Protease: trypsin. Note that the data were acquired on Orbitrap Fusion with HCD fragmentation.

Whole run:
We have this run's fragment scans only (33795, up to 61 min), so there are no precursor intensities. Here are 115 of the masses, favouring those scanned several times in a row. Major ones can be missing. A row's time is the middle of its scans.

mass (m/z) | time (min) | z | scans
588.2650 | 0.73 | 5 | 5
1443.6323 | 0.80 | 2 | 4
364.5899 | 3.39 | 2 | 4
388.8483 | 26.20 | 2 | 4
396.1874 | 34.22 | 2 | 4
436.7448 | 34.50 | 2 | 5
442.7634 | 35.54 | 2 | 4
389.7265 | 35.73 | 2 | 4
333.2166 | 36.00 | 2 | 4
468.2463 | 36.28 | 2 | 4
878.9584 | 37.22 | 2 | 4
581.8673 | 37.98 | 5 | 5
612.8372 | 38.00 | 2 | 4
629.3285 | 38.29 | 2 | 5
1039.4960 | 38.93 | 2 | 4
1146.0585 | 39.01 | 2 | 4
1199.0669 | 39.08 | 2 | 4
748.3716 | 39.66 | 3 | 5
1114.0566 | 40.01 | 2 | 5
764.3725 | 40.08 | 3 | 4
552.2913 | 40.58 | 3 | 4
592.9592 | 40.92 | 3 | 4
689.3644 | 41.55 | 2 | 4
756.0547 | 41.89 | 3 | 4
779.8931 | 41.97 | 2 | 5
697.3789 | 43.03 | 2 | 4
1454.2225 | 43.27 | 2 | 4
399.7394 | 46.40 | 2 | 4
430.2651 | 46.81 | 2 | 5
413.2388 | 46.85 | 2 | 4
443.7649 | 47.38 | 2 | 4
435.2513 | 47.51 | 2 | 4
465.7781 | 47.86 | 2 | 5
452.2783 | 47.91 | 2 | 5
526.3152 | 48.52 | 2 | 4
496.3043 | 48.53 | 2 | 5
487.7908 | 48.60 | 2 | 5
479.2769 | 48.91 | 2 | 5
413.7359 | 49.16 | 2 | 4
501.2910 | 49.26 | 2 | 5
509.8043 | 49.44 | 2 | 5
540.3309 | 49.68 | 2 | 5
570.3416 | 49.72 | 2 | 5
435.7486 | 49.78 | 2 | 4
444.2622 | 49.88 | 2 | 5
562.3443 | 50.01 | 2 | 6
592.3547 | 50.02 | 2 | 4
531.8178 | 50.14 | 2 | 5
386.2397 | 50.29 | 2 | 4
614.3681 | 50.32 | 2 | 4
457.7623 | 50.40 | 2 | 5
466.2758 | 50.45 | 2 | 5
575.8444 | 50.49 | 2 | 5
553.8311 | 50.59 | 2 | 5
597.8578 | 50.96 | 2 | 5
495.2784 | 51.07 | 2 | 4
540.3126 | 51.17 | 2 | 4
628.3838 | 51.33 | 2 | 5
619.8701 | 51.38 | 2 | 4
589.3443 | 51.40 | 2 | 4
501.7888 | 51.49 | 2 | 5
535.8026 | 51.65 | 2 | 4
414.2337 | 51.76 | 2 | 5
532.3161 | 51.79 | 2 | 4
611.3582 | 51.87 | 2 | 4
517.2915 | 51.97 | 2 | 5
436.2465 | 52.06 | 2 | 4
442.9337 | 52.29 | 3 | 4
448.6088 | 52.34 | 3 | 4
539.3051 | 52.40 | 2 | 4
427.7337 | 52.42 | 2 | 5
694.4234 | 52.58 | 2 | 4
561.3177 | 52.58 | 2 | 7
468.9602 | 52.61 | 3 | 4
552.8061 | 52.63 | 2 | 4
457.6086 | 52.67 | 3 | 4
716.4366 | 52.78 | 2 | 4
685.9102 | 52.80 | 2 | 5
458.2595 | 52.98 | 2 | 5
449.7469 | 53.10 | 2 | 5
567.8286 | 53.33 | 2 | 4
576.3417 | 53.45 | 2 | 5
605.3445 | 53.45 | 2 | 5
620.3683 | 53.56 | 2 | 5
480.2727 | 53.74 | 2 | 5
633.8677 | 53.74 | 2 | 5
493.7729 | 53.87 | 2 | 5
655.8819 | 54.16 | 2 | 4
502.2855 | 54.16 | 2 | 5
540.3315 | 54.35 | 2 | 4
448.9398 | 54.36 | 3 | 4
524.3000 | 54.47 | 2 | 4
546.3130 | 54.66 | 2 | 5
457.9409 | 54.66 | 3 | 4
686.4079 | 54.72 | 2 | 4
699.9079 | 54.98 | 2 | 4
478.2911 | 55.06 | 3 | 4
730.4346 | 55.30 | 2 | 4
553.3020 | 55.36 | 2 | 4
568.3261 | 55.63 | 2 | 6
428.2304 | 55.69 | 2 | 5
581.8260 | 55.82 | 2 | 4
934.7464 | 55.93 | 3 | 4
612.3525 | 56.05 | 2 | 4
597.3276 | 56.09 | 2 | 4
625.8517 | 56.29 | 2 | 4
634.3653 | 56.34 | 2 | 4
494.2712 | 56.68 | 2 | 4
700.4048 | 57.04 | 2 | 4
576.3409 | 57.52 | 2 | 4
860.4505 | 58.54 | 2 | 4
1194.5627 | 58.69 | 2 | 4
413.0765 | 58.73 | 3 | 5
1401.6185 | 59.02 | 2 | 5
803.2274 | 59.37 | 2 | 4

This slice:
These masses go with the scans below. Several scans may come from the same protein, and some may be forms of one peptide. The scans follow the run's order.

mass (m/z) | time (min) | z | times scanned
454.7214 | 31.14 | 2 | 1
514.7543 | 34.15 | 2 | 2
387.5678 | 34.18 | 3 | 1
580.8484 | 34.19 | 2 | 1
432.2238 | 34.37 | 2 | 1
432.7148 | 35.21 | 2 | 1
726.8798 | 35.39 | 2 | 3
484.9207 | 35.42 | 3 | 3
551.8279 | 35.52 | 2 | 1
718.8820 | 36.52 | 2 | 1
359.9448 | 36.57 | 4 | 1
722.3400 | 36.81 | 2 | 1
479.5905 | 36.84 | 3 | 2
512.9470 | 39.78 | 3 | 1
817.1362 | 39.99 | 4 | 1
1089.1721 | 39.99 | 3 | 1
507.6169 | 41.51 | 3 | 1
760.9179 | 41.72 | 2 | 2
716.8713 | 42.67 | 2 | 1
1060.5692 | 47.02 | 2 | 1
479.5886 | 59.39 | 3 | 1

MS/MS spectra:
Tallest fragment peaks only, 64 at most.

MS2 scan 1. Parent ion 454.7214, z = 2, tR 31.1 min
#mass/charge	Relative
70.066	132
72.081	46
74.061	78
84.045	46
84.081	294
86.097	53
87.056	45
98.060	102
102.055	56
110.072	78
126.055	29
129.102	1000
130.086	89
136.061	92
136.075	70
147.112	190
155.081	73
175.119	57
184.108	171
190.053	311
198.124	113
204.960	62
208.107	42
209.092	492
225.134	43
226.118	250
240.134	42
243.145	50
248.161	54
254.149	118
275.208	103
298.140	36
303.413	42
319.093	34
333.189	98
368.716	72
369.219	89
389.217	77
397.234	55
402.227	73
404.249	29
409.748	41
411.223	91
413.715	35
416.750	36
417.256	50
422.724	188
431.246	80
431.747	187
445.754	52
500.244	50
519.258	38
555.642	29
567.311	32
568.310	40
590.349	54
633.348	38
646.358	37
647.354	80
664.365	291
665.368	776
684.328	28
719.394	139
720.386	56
Rank 1: (+42.01)-M(+15.99)ESVEKK - 0.90
Peak annotations: [(72.081, "imm(V)"), (84.045, "imm(E-H2O)"), (84.081, "imm(K-NH3)"), (102.055, "imm(E)"), (129.102, "y(1)-H2O"), (130.086, "y(1)-NH3"), (147.112, "y(1)"), (190.053, "b(1)"), (275.208, "y(2)"), (319.093, "b(2)"), (404.249, "y(3)"), (422.724, "p-CH4SO^2"), (590.349, "y(5)"), (719.394, "y(6)")]

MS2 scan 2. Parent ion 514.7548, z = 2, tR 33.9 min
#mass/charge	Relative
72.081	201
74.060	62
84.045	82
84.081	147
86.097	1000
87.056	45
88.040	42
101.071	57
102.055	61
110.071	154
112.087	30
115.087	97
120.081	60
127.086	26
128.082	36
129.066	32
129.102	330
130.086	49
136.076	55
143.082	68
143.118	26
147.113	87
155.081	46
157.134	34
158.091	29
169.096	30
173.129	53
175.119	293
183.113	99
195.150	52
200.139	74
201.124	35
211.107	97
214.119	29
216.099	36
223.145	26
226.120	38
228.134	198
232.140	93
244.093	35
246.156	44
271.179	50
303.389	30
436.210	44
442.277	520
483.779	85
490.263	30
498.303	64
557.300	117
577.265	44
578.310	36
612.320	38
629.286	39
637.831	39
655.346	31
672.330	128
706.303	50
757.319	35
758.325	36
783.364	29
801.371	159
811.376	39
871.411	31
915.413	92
Rank 1: LNEDDPVAR - 0.99
Peak annotations: [(72.081, "imm(V)"), (84.045, "imm(E-H2O)"), (86.097, "imm(L/I)"), (87.056, "imm(N)"), (88.040, "imm(D)"), (102.055, "imm(E)"), (112.087, "imm(R-NH3)"), (158.091, "y(1)-NH3"), (175.119, "y(1)"), (200.139, "a(2)"), (211.107, "b(2)-NH3"), (216.099, "int(NE-CO)"), (228.134, "b(2)"), (244.093, "int(NE)"), (246.156, "y(2)"), (442.277, "y(4)"), (557.300, "y(5)"), (672.330, "y(6)"), (801.371, "y(7)"), (915.413, "y(8)")]

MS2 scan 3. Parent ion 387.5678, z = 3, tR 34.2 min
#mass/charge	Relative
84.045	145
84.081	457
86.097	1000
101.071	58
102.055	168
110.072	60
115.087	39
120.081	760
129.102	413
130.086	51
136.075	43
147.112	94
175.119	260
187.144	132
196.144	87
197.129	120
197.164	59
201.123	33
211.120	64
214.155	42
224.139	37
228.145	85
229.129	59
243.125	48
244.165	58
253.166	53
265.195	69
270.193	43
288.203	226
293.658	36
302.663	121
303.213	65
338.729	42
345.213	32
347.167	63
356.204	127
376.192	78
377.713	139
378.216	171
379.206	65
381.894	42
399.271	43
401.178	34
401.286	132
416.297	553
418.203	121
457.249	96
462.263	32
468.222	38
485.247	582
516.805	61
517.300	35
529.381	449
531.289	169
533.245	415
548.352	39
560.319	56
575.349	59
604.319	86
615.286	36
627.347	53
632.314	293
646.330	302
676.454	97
Rank 1: ARQEFLLRK - 0.99
Peak annotations: [(84.045, "imm(E-H2O)"), (84.081, "imm(K-NH3)"), (86.097, "imm(L/I)"), (101.071, "imm(Q)"), (102.055, "imm(E)"), (120.081, "imm(F)"), (129.102, "y(1)-H2O"), (130.086, "y(1)-NH3"), (147.112, "y(1)"), (211.120, "b(2)-NH3"), (228.145, "b(2)"), (243.125, "b(4)^2"), (265.195, "y(4)^2"), (270.193, "int(LR)"), (303.213, "y(2)"), (338.729, "y(5)^2"), (356.204, "b(3)"), (381.894, "p-NH3^3"), (399.271, "y(3)-NH3"), (416.297, "y(3)"), (457.249, "a(4)"), (468.222, "b(4)-NH3"), (485.247, "b(4)"), (529.381, "y(4)"), (604.319, "a(5)"), (615.286, "b(5)-NH3"), (632.314, "b(5)"), (676.454, "y(5)")]

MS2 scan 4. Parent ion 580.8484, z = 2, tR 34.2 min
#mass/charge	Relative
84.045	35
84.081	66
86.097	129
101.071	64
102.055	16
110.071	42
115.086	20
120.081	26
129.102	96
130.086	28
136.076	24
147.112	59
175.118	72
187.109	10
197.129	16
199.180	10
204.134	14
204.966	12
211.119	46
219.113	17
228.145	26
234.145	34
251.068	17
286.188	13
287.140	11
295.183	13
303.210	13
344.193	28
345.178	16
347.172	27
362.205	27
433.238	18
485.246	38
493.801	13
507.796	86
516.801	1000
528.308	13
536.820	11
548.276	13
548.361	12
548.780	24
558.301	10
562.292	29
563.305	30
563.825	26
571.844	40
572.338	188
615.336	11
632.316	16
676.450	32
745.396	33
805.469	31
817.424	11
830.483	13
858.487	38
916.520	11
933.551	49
The same neutral mass as scan 3, at another charge and at about the same time. The peaks in common include that scan's b(2), b(4), b(5), y(1), y(2) and y(5).
Rank 1: ARQEFLLRK - 0.99
Peak annotations: [(84.045, "imm(E-H2O)"), (84.081, "imm(K-NH3)"), (86.097, "imm(L/I)"), (101.071, "imm(Q)"), (102.055, "imm(E)"), (120.081, "imm(F)"), (129.102, "y(1)-H2O"), (130.086, "y(1)-NH3"), (147.112, "y(1)"), (211.119, "b(2)-NH3"), (228.145, "b(2)"), (286.188, "y(2)-NH3"), (303.210, "y(2)"), (485.246, "b(4)"), (507.796, "b(8)^2"), (536.820, "y(8)-NH3^2"), (571.844, "p-H2O^2"), (572.338, "p-NH3^2"), (632.316, "b(5)"), (676.450, "y(5)"), (745.396, "b(6)"), (830.483, "a(7)"), (858.487, "b(7)"), (916.520, "y(7)-NH3"), (933.551, "y(7)")]

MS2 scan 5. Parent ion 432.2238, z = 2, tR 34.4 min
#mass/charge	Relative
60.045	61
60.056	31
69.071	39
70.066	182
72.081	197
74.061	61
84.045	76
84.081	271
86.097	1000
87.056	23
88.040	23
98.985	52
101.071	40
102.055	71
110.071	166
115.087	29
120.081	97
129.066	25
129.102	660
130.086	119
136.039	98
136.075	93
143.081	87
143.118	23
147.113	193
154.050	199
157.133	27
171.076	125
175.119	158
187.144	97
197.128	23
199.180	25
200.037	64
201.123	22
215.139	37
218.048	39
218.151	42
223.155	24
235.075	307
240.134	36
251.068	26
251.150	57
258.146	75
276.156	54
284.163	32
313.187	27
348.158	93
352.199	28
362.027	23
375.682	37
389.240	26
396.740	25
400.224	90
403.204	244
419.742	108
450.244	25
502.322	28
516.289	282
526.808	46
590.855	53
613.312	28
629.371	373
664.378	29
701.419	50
Rank 1: SM(+15.99)LLGNGR - 0.98
Peak annotations: [(60.045, "a(1)"), (86.097, "imm(L/I)"), (87.056, "imm(N)"), (171.076, "b(2)-CH4SO"), (175.119, "y(1)"), (235.075, "b(2)"), (348.158, "b(3)"), (400.224, "p-CH4SO^2"), (403.204, "y(4)"), (516.289, "y(5)"), (629.371, "y(6)")]

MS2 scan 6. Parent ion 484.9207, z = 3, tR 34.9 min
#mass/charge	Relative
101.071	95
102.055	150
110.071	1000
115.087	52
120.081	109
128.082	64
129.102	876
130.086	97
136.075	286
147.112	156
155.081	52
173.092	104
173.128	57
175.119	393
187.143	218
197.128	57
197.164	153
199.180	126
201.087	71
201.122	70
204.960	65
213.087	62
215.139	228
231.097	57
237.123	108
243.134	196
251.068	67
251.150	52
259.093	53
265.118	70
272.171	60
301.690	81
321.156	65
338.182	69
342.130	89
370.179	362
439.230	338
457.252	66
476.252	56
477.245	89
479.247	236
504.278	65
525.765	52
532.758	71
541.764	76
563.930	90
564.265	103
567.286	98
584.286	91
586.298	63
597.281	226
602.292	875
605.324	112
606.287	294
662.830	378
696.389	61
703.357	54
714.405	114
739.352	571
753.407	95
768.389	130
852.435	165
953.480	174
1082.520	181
Rank 1: no confident match

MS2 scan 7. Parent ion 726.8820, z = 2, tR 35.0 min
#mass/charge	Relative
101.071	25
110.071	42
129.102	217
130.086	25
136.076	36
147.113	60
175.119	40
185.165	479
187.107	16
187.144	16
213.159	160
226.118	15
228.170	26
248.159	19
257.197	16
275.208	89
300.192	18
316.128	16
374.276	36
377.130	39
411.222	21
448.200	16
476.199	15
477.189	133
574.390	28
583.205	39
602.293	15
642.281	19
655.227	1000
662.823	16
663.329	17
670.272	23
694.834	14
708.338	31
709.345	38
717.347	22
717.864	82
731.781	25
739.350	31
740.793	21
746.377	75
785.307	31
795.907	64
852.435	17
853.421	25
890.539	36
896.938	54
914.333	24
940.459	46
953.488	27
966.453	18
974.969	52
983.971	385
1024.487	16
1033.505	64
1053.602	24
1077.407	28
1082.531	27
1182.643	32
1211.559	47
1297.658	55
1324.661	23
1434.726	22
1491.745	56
Rank 1: unassigned

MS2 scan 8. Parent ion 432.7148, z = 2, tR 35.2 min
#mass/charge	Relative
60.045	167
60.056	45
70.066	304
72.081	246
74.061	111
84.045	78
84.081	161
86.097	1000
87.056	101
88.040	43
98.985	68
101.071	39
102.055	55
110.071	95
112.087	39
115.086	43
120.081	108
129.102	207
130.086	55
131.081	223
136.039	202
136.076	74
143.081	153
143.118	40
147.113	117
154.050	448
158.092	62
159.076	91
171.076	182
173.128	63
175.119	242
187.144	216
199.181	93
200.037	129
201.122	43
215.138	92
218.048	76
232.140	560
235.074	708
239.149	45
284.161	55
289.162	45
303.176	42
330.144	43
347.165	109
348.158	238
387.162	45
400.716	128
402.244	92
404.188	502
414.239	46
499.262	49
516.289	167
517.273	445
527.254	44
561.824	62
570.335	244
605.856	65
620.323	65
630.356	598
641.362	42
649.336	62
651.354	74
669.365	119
Relative to scan 5, this peptide measures about 0.98 Da heavier. The peaks in common include that scan's b(2), b(3) and y(1). Shifted by that mass: scan 5's y(4) to 404.188, y(5) to 517.273, y(6) to 630.356.
Rank 1: SM(+15.99)LLGN(+0.98)GR - 0.99
Peak annotations: [(60.045, "a(1)"), (86.097, "imm(L/I)"), (112.087, "imm(R-NH3)"), (158.092, "y(1)-NH3"), (171.076, "b(2)-CH4SO"), (175.119, "y(1)"), (232.140, "y(2)"), (235.074, "b(2)"), (284.161, "b(3)-CH4SO"), (330.144, "b(3)-H2O"), (347.165, "y(3)"), (348.158, "b(3)"), (387.162, "y(4)-NH3"), (400.716, "p-CH4SO^2"), (404.188, "y(4)"), (517.273, "y(5)"), (630.356, "y(6)")]

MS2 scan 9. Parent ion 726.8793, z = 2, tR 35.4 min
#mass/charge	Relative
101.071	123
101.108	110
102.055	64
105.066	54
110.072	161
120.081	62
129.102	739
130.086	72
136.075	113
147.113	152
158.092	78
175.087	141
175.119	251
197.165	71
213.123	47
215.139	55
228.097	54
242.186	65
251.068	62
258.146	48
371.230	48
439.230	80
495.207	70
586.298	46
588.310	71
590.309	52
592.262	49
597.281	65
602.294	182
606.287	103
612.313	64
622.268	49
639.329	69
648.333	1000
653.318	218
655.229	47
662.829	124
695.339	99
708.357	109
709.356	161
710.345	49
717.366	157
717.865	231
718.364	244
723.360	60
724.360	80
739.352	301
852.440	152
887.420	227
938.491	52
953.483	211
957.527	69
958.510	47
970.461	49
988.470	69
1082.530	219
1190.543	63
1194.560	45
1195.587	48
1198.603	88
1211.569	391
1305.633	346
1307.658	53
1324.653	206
Rank 1: KLEETLH(+15.99)YTFR - 0.30
Peak annotations: [(101.108, "a(1)"), (102.055, "imm(E)"), (110.072, "imm(H)"), (120.081, "imm(F)"), (136.075, "imm(Y)"), (158.092, "y(1)-NH3"), (175.119, "y(1)"), (242.186, "b(2)"), (371.230, "b(3)"), (586.298, "y(4)"), (597.281, "y(9)-H2O^2"), (606.287, "y(9)^2"), (662.829, "y(10)^2"), (718.364, "p-NH3^2"), (739.352, "y(5)"), (852.440, "y(6)"), (953.483, "y(7)"), (1082.530, "y(8)"), (1211.569, "y(9)"), (1324.653, "y(10)")]

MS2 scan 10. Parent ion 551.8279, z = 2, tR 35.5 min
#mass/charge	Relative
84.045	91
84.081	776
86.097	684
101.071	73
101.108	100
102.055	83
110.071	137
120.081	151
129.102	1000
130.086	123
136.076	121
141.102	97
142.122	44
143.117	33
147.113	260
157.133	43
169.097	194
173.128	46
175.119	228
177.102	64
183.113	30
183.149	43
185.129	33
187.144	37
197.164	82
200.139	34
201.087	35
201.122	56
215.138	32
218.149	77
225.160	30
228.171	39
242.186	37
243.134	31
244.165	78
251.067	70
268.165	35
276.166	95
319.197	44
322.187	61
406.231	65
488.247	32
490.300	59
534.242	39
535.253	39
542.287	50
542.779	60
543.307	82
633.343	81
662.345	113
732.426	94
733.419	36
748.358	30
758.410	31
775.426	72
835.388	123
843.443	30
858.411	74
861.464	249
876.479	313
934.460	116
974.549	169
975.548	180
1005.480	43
Rank 1: KLEVNLSTAK - 0.99
Peak annotations: [(84.045, "imm(E-H2O)"), (84.081, "imm(K-NH3)"), (86.097, "imm(L/I)"), (101.108, "a(1)"), (102.055, "imm(E)"), (129.102, "y(1)-H2O"), (130.086, "y(1)-NH3"), (147.113, "y(1)"), (200.139, "y(2)-H2O"), (201.122, "y(2)-NH3"), (218.149, "y(2)"), (225.160, "b(2)-NH3"), (242.186, "b(2)"), (319.197, "y(3)"), (406.231, "y(4)"), (543.307, "p-NH3^2"), (732.426, "y(7)"), (861.464, "y(8)"), (974.549, "y(9)"), (975.548, "y(9) 13C")]

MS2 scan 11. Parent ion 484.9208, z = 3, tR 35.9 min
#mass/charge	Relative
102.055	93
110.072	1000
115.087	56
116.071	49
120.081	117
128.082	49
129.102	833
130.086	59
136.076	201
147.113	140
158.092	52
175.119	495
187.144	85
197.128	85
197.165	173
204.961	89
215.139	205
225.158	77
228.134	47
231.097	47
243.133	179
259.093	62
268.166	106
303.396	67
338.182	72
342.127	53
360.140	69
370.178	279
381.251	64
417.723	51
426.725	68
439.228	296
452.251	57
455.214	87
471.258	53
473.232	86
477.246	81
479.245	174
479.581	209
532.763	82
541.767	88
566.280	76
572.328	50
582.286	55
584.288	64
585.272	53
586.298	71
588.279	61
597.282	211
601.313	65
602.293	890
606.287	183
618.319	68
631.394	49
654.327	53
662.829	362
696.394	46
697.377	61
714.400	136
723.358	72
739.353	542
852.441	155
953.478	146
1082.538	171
Rank 1: not identified

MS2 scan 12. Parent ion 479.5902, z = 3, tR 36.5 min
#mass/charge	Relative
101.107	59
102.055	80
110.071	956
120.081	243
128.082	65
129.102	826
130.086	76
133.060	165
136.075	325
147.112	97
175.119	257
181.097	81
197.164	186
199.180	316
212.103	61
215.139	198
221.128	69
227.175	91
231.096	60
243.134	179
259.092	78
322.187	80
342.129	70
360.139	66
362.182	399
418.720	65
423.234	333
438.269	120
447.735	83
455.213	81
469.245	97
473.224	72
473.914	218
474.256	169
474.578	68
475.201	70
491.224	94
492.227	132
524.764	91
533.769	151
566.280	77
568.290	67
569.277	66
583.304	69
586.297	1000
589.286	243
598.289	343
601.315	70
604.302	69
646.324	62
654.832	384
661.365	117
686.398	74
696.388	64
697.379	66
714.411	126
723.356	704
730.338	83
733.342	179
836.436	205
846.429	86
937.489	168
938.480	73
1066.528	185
Rank 1: KLEETLHYTFR - 0.99
Peak annotations: [(101.107, "a(1)"), (102.055, "imm(E)"), (110.071, "imm(H)"), (120.081, "imm(F)"), (136.075, "imm(Y)"), (175.119, "y(1)"), (215.139, "int(TL)"), (231.096, "int(ET)"), (243.134, "int(LE)"), (259.092, "int(EE)"), (322.187, "y(2)"), (342.129, "int(EET-H2O)"), (360.139, "int(EET)"), (362.182, "y(5)^2"), (418.720, "y(6)^2"), (423.234, "y(3)"), (469.245, "y(7)^2"), (473.224, "int(LEET)"), (473.914, "p-NH3^3"), (524.764, "y(8)-H2O^2"), (533.769, "y(8)^2"), (568.290, "y(4)-H2O"), (569.277, "y(4)-NH3"), (583.304, "b(5)-H2O"), (586.297, "y(4)"), (589.286, "y(9)-H2O^2"), (598.289, "y(9)^2"), (601.315, "b(5)"), (646.324, "y(10)-NH3^2"), (654.832, "y(10)^2"), (696.388, "b(6)-H2O"), (697.379, "b(6)-NH3"), (723.356, "y(5)"), (836.436, "y(6)"), (937.489, "y(7)"), (1066.528, "y(8)")]

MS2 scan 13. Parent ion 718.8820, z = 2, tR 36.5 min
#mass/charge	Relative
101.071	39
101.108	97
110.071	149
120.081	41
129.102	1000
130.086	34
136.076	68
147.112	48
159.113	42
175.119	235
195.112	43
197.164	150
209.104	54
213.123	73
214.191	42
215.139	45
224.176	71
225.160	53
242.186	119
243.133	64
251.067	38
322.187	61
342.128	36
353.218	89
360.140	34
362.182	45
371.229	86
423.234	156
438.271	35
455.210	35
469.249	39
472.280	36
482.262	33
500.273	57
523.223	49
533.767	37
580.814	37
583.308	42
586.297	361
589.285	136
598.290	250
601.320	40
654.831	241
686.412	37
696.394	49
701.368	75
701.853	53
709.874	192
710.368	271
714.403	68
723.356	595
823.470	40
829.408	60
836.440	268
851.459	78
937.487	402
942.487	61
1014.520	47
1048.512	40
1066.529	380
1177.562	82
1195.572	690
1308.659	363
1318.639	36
Same neutral mass as scan 12, at another charge and at about the same time. Shared peaks include that scan's y(5)^2, y(6), y(7), y(7)^2, y(8), y(8)^2, y(9)^2 and y(10)^2.
Rank 1: KLEETLHYTFR - 0.99
Peak annotations: [(101.108, "a(1)"), (110.071, "imm(H)"), (120.081, "imm(F)"), (136.076, "imm(Y)"), (175.119, "y(1)"), (214.191, "a(2)"), (215.139, "int(TL)"), (224.176, "b(2)-H2O"), (225.160, "b(2)-NH3"), (242.186, "b(2)"), (243.133, "int(LE)"), (322.187, "y(2)"), (342.128, "int(EET-H2O)"), (353.218, "b(3)-H2O"), (360.140, "int(EET)"), (362.182, "y(5)^2"), (371.229, "b(3)"), (423.234, "y(3)"), (469.249, "y(7)^2"), (482.262, "b(4)-H2O"), (500.273, "b(4)"), (533.767, "y(8)^2"), (583.308, "b(5)-H2O"), (586.297, "y(4)"), (589.285, "y(9)-H2O^2"), (598.290, "y(9)^2"), (601.320, "b(5)"), (654.831, "y(10)^2"), (686.412, "a(6)"), (696.394, "b(6)-H2O"), (709.874, "p-H2O^2"), (710.368, "p-NH3^2"), (714.403, "b(6)"), (723.356, "y(5)"), (823.470, "a(7)"), (836.440, "y(6)"), (851.459, "b(7)"), (937.487, "y(7)"), (1014.520, "b(8)"), (1048.512, "y(8)-H2O"), (1066.529, "y(8)"), (1177.562, "y(9)-H2O"), (1195.572, "y(9)"), (1308.659, "y(10)")]

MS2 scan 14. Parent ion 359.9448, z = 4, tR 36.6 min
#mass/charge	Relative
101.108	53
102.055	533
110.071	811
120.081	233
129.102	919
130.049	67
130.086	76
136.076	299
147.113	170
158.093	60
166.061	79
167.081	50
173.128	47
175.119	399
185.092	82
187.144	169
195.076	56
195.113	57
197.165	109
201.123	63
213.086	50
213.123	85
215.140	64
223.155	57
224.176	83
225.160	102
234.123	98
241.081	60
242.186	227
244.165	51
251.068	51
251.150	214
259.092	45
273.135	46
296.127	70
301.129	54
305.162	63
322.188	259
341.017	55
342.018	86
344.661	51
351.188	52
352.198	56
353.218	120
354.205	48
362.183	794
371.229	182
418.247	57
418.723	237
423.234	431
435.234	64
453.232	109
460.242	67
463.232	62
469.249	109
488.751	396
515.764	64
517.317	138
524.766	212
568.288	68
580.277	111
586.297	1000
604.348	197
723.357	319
The same neutral mass as scan 13, in a different charge state and at about the same time. Shared peaks include that scan's b(3), y(1), y(2), y(3), y(4), y(5), y(5)^2 and y(7)^2.
Rank 1: KLEETLHYTFR - 0.99
Peak annotations: [(101.108, "a(1)"), (102.055, "imm(E)"), (110.071, "imm(H)"), (120.081, "imm(F)"), (136.076, "imm(Y)"), (158.093, "y(1)-NH3"), (175.119, "y(1)"), (187.144, "int(TL-CO)"), (215.140, "int(TL)"), (223.155, "int(LH-CO)"), (224.176, "b(2)-H2O"), (225.160, "b(2)-NH3"), (241.081, "int(EE-H2O)"), (242.186, "b(2)"), (251.150, "int(LH)"), (259.092, "int(EE)"), (273.135, "int(HY-CO)"), (301.129, "int(HY)"), (305.162, "y(2)-NH3"), (322.188, "y(2)"), (352.198, "int(TLH)"), (353.218, "b(3)-H2O"), (354.205, "b(3)-NH3"), (362.183, "y(5)^2"), (371.229, "b(3)"), (418.723, "y(6)^2"), (423.234, "y(3)"), (460.242, "y(7)-H2O^2"), (469.249, "y(7)^2"), (524.766, "y(8)-H2O^2"), (568.288, "y(4)-H2O"), (586.297, "y(4)"), (723.357, "y(5)")]

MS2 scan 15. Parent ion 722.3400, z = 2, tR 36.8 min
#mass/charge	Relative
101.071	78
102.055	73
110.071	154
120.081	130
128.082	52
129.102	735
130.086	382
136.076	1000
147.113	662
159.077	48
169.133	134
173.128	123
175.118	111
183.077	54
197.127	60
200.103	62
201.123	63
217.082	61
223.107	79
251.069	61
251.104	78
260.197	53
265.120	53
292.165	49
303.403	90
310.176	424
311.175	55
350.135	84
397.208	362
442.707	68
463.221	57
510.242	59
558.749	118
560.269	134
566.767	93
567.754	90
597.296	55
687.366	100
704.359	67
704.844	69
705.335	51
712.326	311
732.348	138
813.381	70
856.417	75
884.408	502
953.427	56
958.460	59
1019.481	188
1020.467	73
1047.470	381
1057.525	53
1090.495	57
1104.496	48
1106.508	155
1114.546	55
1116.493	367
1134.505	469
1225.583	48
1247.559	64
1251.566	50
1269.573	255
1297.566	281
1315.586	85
Rank 1: PVDREDTAYSYK - 0.99
Peak annotations: [(102.055, "imm(E)"), (129.102, "y(1)-H2O"), (130.086, "y(1)-NH3"), (136.076, "imm(Y)"), (147.113, "y(1)"), (169.133, "a(2)"), (197.127, "b(2)"), (217.082, "int(DT)"), (223.107, "int(YS-CO)"), (251.104, "int(YS)"), (292.165, "y(2)-H2O"), (310.176, "y(2)"), (397.208, "y(3)"), (442.707, "b(8)^2"), (558.749, "b(10)-H2O^2"), (560.269, "y(4)"), (566.767, "y(9)^2"), (567.754, "b(10)^2"), (597.296, "b(5)"), (712.326, "b(6)"), (732.348, "y(6)"), (813.381, "b(7)"), (856.417, "a(8)"), (884.408, "b(8)"), (1019.481, "a(9)"), (1047.470, "b(9)"), (1106.508, "a(10)"), (1116.493, "b(10)-H2O"), (1134.505, "b(10)"), (1247.559, "y(10)"), (1269.573, "a(11)"), (1297.566, "b(11)")]

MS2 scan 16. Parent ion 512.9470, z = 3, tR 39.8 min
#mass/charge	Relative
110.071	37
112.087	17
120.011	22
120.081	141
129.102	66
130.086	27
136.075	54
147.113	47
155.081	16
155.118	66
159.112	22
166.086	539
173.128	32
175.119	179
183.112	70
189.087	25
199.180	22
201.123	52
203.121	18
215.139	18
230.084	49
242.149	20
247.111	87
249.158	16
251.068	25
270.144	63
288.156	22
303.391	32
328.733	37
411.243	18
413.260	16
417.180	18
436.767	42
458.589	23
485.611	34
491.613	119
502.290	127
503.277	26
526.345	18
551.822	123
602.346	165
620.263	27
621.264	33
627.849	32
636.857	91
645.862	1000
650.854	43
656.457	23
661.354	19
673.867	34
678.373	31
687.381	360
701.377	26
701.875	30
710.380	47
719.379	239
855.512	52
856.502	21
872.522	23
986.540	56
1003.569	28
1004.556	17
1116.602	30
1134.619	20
Rank 1: VM(+15.99)STVMSELIVRR - 0.99
Peak annotations: [(112.087, "imm(R-NH3)"), (173.128, "int(TV-CO)"), (175.119, "y(1)"), (183.112, "b(2)-CH4SO"), (189.087, "int(ST)"), (201.123, "int(TV)"), (247.111, "b(2)"), (270.144, "b(3)-CH4SO"), (288.156, "int(STV)"), (328.733, "y(5)^2"), (413.260, "y(3)-NH3"), (417.180, "b(4)-H2O"), (436.767, "y(7)^2"), (491.613, "p-CH4SO^3"), (502.290, "y(8)^2"), (526.345, "y(4)-NH3"), (551.822, "y(9)^2"), (602.346, "y(10)^2"), (636.857, "y(11)-H2O^2"), (645.862, "y(11)^2"), (656.457, "y(5)"), (687.381, "y(12)-CH4SO^2"), (710.380, "y(12)-H2O^2"), (719.379, "y(12)^2"), (855.512, "y(7)-NH3"), (872.522, "y(7)"), (986.540, "y(8)-NH3"), (1003.569, "y(8)")]

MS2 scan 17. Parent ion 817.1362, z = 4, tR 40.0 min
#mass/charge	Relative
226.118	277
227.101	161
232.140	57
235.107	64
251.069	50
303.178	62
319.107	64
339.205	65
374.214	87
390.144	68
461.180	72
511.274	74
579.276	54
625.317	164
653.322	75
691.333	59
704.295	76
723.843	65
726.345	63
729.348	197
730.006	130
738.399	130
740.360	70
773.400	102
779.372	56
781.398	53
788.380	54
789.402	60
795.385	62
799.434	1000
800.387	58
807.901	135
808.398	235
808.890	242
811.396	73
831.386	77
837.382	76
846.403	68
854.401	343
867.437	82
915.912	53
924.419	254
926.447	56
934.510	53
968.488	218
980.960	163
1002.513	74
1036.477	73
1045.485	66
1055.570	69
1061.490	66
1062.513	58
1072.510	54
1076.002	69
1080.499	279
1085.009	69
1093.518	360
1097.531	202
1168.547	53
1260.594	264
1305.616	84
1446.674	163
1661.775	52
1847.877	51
Rank 1: YADKTFQPEPQIGESQWYETEINHAAGR - 0.99
Peak annotations: [(226.118, "int(QP)"), (227.101, "int(PE)"), (232.140, "y(2)"), (235.107, "b(2)"), (303.178, "y(3)"), (339.205, "int(PQI)"), (374.214, "y(4)"), (511.274, "y(5)"), (579.276, "b(5)"), (625.317, "y(6)"), (723.843, "y(12)^2"), (726.345, "b(6)"), (729.348, "y(19)^3"), (738.399, "y(7)"), (831.386, "y(14)^2"), (837.382, "b(7)-NH3"), (846.403, "b(15)^2"), (854.401, "b(7)"), (867.437, "y(8)"), (915.912, "y(16)-NH3^2"), (924.419, "y(16)^2"), (968.488, "y(9)"), (980.960, "y(17)^2"), (1036.477, "y(18)-NH3^2"), (1076.002, "b(18)-H2O^2"), (1080.499, "b(9)"), (1085.009, "b(18)^2"), (1093.518, "y(19)^2"), (1097.531, "y(10)"), (1260.594, "y(11)"), (1305.616, "b(11)"), (1446.674, "y(12)"), (1661.775, "y(14)")]

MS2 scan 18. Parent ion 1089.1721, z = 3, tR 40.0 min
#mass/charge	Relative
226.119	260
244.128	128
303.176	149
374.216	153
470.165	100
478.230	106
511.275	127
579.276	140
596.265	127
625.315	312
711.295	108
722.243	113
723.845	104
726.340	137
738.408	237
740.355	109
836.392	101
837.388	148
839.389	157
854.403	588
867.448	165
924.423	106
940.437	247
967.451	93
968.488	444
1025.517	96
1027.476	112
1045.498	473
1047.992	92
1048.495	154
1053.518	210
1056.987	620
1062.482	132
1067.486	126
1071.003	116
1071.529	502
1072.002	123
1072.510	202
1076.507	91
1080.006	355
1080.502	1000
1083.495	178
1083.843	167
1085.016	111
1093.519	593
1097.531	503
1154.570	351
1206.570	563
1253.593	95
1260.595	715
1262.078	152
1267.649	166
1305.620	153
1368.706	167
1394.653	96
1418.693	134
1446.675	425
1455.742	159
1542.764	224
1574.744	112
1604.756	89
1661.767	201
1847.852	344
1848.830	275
Same neutral mass as scan 17, at another charge and at about the same time. Recurring here: that scan's y(9), y(10), y(11), y(12), y(12)^2, y(14), y(16)^2 and y(19)^2.
Rank 1: YADKTFQPEPQIGESQWYETEINHAAGR - 0.99
Peak annotations: [(226.119, "int(QP)"), (244.128, "int(DK)"), (303.176, "y(3)"), (374.216, "y(4)"), (478.230, "b(4)"), (511.275, "y(5)"), (579.276, "b(5)"), (625.315, "y(6)"), (723.845, "y(12)^2"), (726.340, "b(6)"), (738.408, "y(7)"), (836.392, "b(7)-H2O"), (837.388, "b(7)-NH3"), (854.403, "b(7)"), (867.448, "y(8)"), (924.423, "y(16)^2"), (968.488, "y(9)"), (1062.482, "b(9)-H2O"), (1076.507, "b(18)-NH3^2"), (1080.502, "b(9)"), (1083.495, "p-NH3^3"), (1085.016, "b(18)^2"), (1093.519, "y(19)^2"), (1097.531, "y(10)"), (1206.570, "y(21)^2"), (1260.595, "y(11)"), (1262.078, "y(22)-NH3^2"), (1305.620, "b(11)"), (1394.653, "y(24)^2"), (1418.693, "b(12)"), (1446.675, "y(12)"), (1574.744, "y(13)"), (1604.756, "b(14)"), (1661.767, "y(14)"), (1847.852, "y(16)")]

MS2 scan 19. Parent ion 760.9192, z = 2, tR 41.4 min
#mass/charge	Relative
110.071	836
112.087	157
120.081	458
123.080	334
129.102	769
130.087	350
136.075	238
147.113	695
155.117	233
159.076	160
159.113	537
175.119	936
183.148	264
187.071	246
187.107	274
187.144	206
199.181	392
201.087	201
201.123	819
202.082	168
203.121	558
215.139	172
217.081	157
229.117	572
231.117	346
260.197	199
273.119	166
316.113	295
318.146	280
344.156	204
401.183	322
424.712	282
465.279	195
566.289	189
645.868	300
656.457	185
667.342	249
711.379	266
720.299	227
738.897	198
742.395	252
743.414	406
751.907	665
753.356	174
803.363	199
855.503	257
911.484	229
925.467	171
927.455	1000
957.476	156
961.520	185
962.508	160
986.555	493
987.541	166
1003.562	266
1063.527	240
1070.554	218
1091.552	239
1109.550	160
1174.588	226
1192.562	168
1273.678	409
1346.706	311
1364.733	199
Against scan 16, this peptide measures about 16.00 Da lighter. Recurring here: that scan's y(1), y(5), y(8) and y(11)^2. Moved by the same mass, divided by the ion's charge: scan 16's b(2) to 231.117, y(12)^2 to 711.379.
Rank 1: VMSTVMSELIVRR - 0.99
Peak annotations: [(112.087, "imm(R-NH3)"), (175.119, "y(1)"), (203.121, "a(2)"), (231.117, "b(2)"), (318.146, "b(3)"), (401.183, "b(4)-H2O"), (645.868, "y(11)^2"), (656.457, "y(5)"), (711.379, "y(12)^2"), (751.907, "p-H2O^2"), (855.503, "y(7)-NH3"), (986.555, "y(8)-NH3"), (1003.562, "y(8)"), (1091.552, "b(10)"), (1273.678, "y(11)-NH3"), (1346.706, "b(12)")]

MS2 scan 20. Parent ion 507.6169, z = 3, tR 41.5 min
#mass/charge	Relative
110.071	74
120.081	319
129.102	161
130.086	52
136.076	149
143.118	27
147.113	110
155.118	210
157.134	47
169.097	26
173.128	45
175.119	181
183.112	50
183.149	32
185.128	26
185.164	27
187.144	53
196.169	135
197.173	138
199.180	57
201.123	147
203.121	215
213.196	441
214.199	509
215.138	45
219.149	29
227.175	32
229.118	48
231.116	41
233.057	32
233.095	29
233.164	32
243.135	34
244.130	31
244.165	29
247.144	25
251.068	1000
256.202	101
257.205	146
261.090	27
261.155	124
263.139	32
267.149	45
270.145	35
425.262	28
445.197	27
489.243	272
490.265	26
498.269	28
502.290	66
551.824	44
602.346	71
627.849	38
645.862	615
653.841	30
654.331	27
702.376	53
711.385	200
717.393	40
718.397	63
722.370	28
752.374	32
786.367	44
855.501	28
Same neutral mass as scan 19, in a different charge state and at about the same time. Shared peaks include that scan's b(2), y(1), y(11)^2 and y(12)^2.
Rank 1: VMSTVMSELIVRR - 0.99
Peak annotations: [(175.119, "y(1)"), (203.121, "a(2)"), (231.116, "b(2)"), (502.290, "y(8)^2"), (551.824, "y(9)^2"), (602.346, "y(10)^2"), (645.862, "y(11)^2"), (702.376, "y(12)-H2O^2"), (711.385, "y(12)^2"), (855.501, "y(7)-NH3")]

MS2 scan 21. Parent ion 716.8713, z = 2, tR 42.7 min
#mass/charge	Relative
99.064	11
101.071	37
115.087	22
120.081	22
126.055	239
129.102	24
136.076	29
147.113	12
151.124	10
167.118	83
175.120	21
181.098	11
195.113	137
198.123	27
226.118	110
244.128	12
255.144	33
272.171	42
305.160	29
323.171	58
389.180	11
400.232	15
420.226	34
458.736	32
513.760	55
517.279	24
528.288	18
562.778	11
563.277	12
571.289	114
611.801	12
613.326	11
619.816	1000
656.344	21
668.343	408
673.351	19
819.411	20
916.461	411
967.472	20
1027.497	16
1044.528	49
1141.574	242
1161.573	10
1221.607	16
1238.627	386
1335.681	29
Rank 1: PPPPQPYQQQPR - 0.99
Peak annotations: [(101.071, "imm(Q)"), (136.076, "imm(Y)"), (167.118, "a(2)"), (175.120, "y(1)"), (195.113, "b(2)"), (198.123, "int(PQ-CO)"), (226.118, "int(PQ)"), (255.144, "y(2)-NH3"), (272.171, "y(2)"), (323.171, "int(PPQ)"), (389.180, "int(QPY)"), (400.232, "y(3)"), (420.226, "int(PPPQ)"), (458.736, "y(7)^2"), (517.279, "b(5)"), (528.288, "y(4)"), (562.778, "y(9)-NH3^2"), (563.277, "y(9)-NH3^2 13C"), (571.289, "y(9)^2"), (619.816, "y(10)^2"), (656.344, "y(5)"), (668.343, "y(11)^2"), (819.411, "y(6)"), (916.461, "y(7)"), (1027.497, "y(8)-NH3"), (1044.528, "y(8)"), (1141.574, "y(9)"), (1161.573, "b(10)"), (1221.607, "y(10)-NH3"), (1238.627, "y(10)"), (1335.681, "y(11)")]

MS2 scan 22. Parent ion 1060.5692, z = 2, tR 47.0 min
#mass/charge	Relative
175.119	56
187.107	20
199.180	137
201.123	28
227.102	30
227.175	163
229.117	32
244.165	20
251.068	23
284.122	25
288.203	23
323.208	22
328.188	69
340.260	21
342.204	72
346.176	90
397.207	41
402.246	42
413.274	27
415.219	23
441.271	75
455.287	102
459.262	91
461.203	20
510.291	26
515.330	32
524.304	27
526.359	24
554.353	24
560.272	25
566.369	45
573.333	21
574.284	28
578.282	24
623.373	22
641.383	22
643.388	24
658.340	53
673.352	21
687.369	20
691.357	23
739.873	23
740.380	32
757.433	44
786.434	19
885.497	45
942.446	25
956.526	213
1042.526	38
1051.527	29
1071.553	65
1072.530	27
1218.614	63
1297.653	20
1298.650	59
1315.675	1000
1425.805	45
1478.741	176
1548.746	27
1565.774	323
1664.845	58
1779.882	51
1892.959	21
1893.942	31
Rank 1: LILDVSYPFDAQNQLNLR via the M+1 peak - 0.99
Peak annotations: [(175.119, "y(1)"), (187.107, "int(VS)"), (199.180, "a(2)"), (201.123, "int(LD-CO)"), (227.175, "b(2)"), (229.117, "int(LD)"), (288.203, "y(2)"), (328.188, "int(LDV)"), (340.260, "b(3)"), (342.204, "int(ILD)"), (402.246, "y(3)"), (415.219, "int(LDVS)"), (441.271, "int(ILDV)"), (455.287, "b(4)"), (515.330, "y(4)"), (526.359, "a(5)"), (554.353, "b(5)"), (623.373, "b(6)-H2O"), (641.383, "b(6)"), (643.388, "y(5)"), (658.340, "y(11)^2"), (739.873, "y(12)^2"), (740.380, "y(12)^2 13C"), (757.433, "y(6)"), (786.434, "b(7)-H2O"), (885.497, "y(7)"), (956.526, "y(8)"), (1071.553, "y(9)"), (1218.614, "y(10)"), (1298.650, "y(11)-NH3"), (1315.675, "y(11)"), (1478.741, "y(12)"), (1548.746, "y(13)-NH3"), (1565.774, "y(13)"), (1664.845, "y(14)"), (1779.882, "y(15)"), (1892.959, "y(16)")]

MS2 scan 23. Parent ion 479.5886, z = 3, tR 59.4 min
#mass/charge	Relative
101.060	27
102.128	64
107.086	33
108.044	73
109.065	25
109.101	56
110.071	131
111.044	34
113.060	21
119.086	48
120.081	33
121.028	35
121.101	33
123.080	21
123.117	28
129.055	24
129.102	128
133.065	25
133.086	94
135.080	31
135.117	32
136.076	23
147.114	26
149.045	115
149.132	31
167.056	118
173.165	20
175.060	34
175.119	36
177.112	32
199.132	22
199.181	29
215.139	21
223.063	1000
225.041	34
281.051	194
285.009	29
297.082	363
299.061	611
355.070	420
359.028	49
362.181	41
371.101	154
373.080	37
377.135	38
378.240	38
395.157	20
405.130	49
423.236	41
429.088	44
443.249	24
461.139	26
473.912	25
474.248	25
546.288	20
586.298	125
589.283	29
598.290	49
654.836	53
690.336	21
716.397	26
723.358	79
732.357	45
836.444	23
Same precursor as scan 12, but 23 min later. Shared peaks include that scan's y(1), y(3), y(4), y(5), y(5)^2, y(6), y(9)^2 and y(10)^2.
Rank 1: KLEETLHYTFR - 0.90
Peak annotations: [(110.071, "imm(H)"), (120.081, "imm(F)"), (136.076, "imm(Y)"), (175.119, "y(1)"), (177.112, "b(3)-H2O^2"), (362.181, "y(5)^2"), (423.236, "y(3)"), (473.912, "p-NH3^3"), (474.248, "p-NH3^3 13C"), (586.298, "y(4)"), (589.283, "y(9)-H2O^2"), (598.290, "y(9)^2"), (654.836, "y(10)^2"), (723.358, "y(5)"), (836.444, "y(6)")]

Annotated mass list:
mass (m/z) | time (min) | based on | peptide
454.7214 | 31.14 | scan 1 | (+42.01)-M(+15.99)ESVEKK
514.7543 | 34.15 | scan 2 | LNEDDPVAR
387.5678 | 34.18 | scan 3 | ARQEFLLRK
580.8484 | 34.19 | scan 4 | ARQEFLLRK
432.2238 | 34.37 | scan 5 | SM(+15.99)LLGNGR
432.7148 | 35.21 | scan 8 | SM(+15.99)LLGN(+0.98)GR
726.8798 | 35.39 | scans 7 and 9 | KLEETLH(+15.99)YTFR (only a guess)
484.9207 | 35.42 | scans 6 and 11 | unassigned
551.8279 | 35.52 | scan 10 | KLEVNLSTAK
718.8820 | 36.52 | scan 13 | KLEETLHYTFR
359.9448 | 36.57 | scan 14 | KLEETLHYTFR
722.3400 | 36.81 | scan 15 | PVDREDTAYSYK
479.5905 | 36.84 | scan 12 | KLEETLHYTFR
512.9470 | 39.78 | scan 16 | VM(+15.99)STVMSELIVRR
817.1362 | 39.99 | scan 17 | YADKTFQPEPQIGESQWYETEINHAAGR
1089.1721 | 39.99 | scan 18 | YADKTFQPEPQIGESQWYETEINHAAGR
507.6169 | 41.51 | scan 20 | VMSTVMSELIVRR
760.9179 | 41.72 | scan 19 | VMSTVMSELIVRR
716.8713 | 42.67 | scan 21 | PPPPQPYQQQPR
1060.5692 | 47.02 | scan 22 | LILDVSYPFDAQNQLNLR via the M+1 peak
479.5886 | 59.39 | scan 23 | KLEETLHYTFR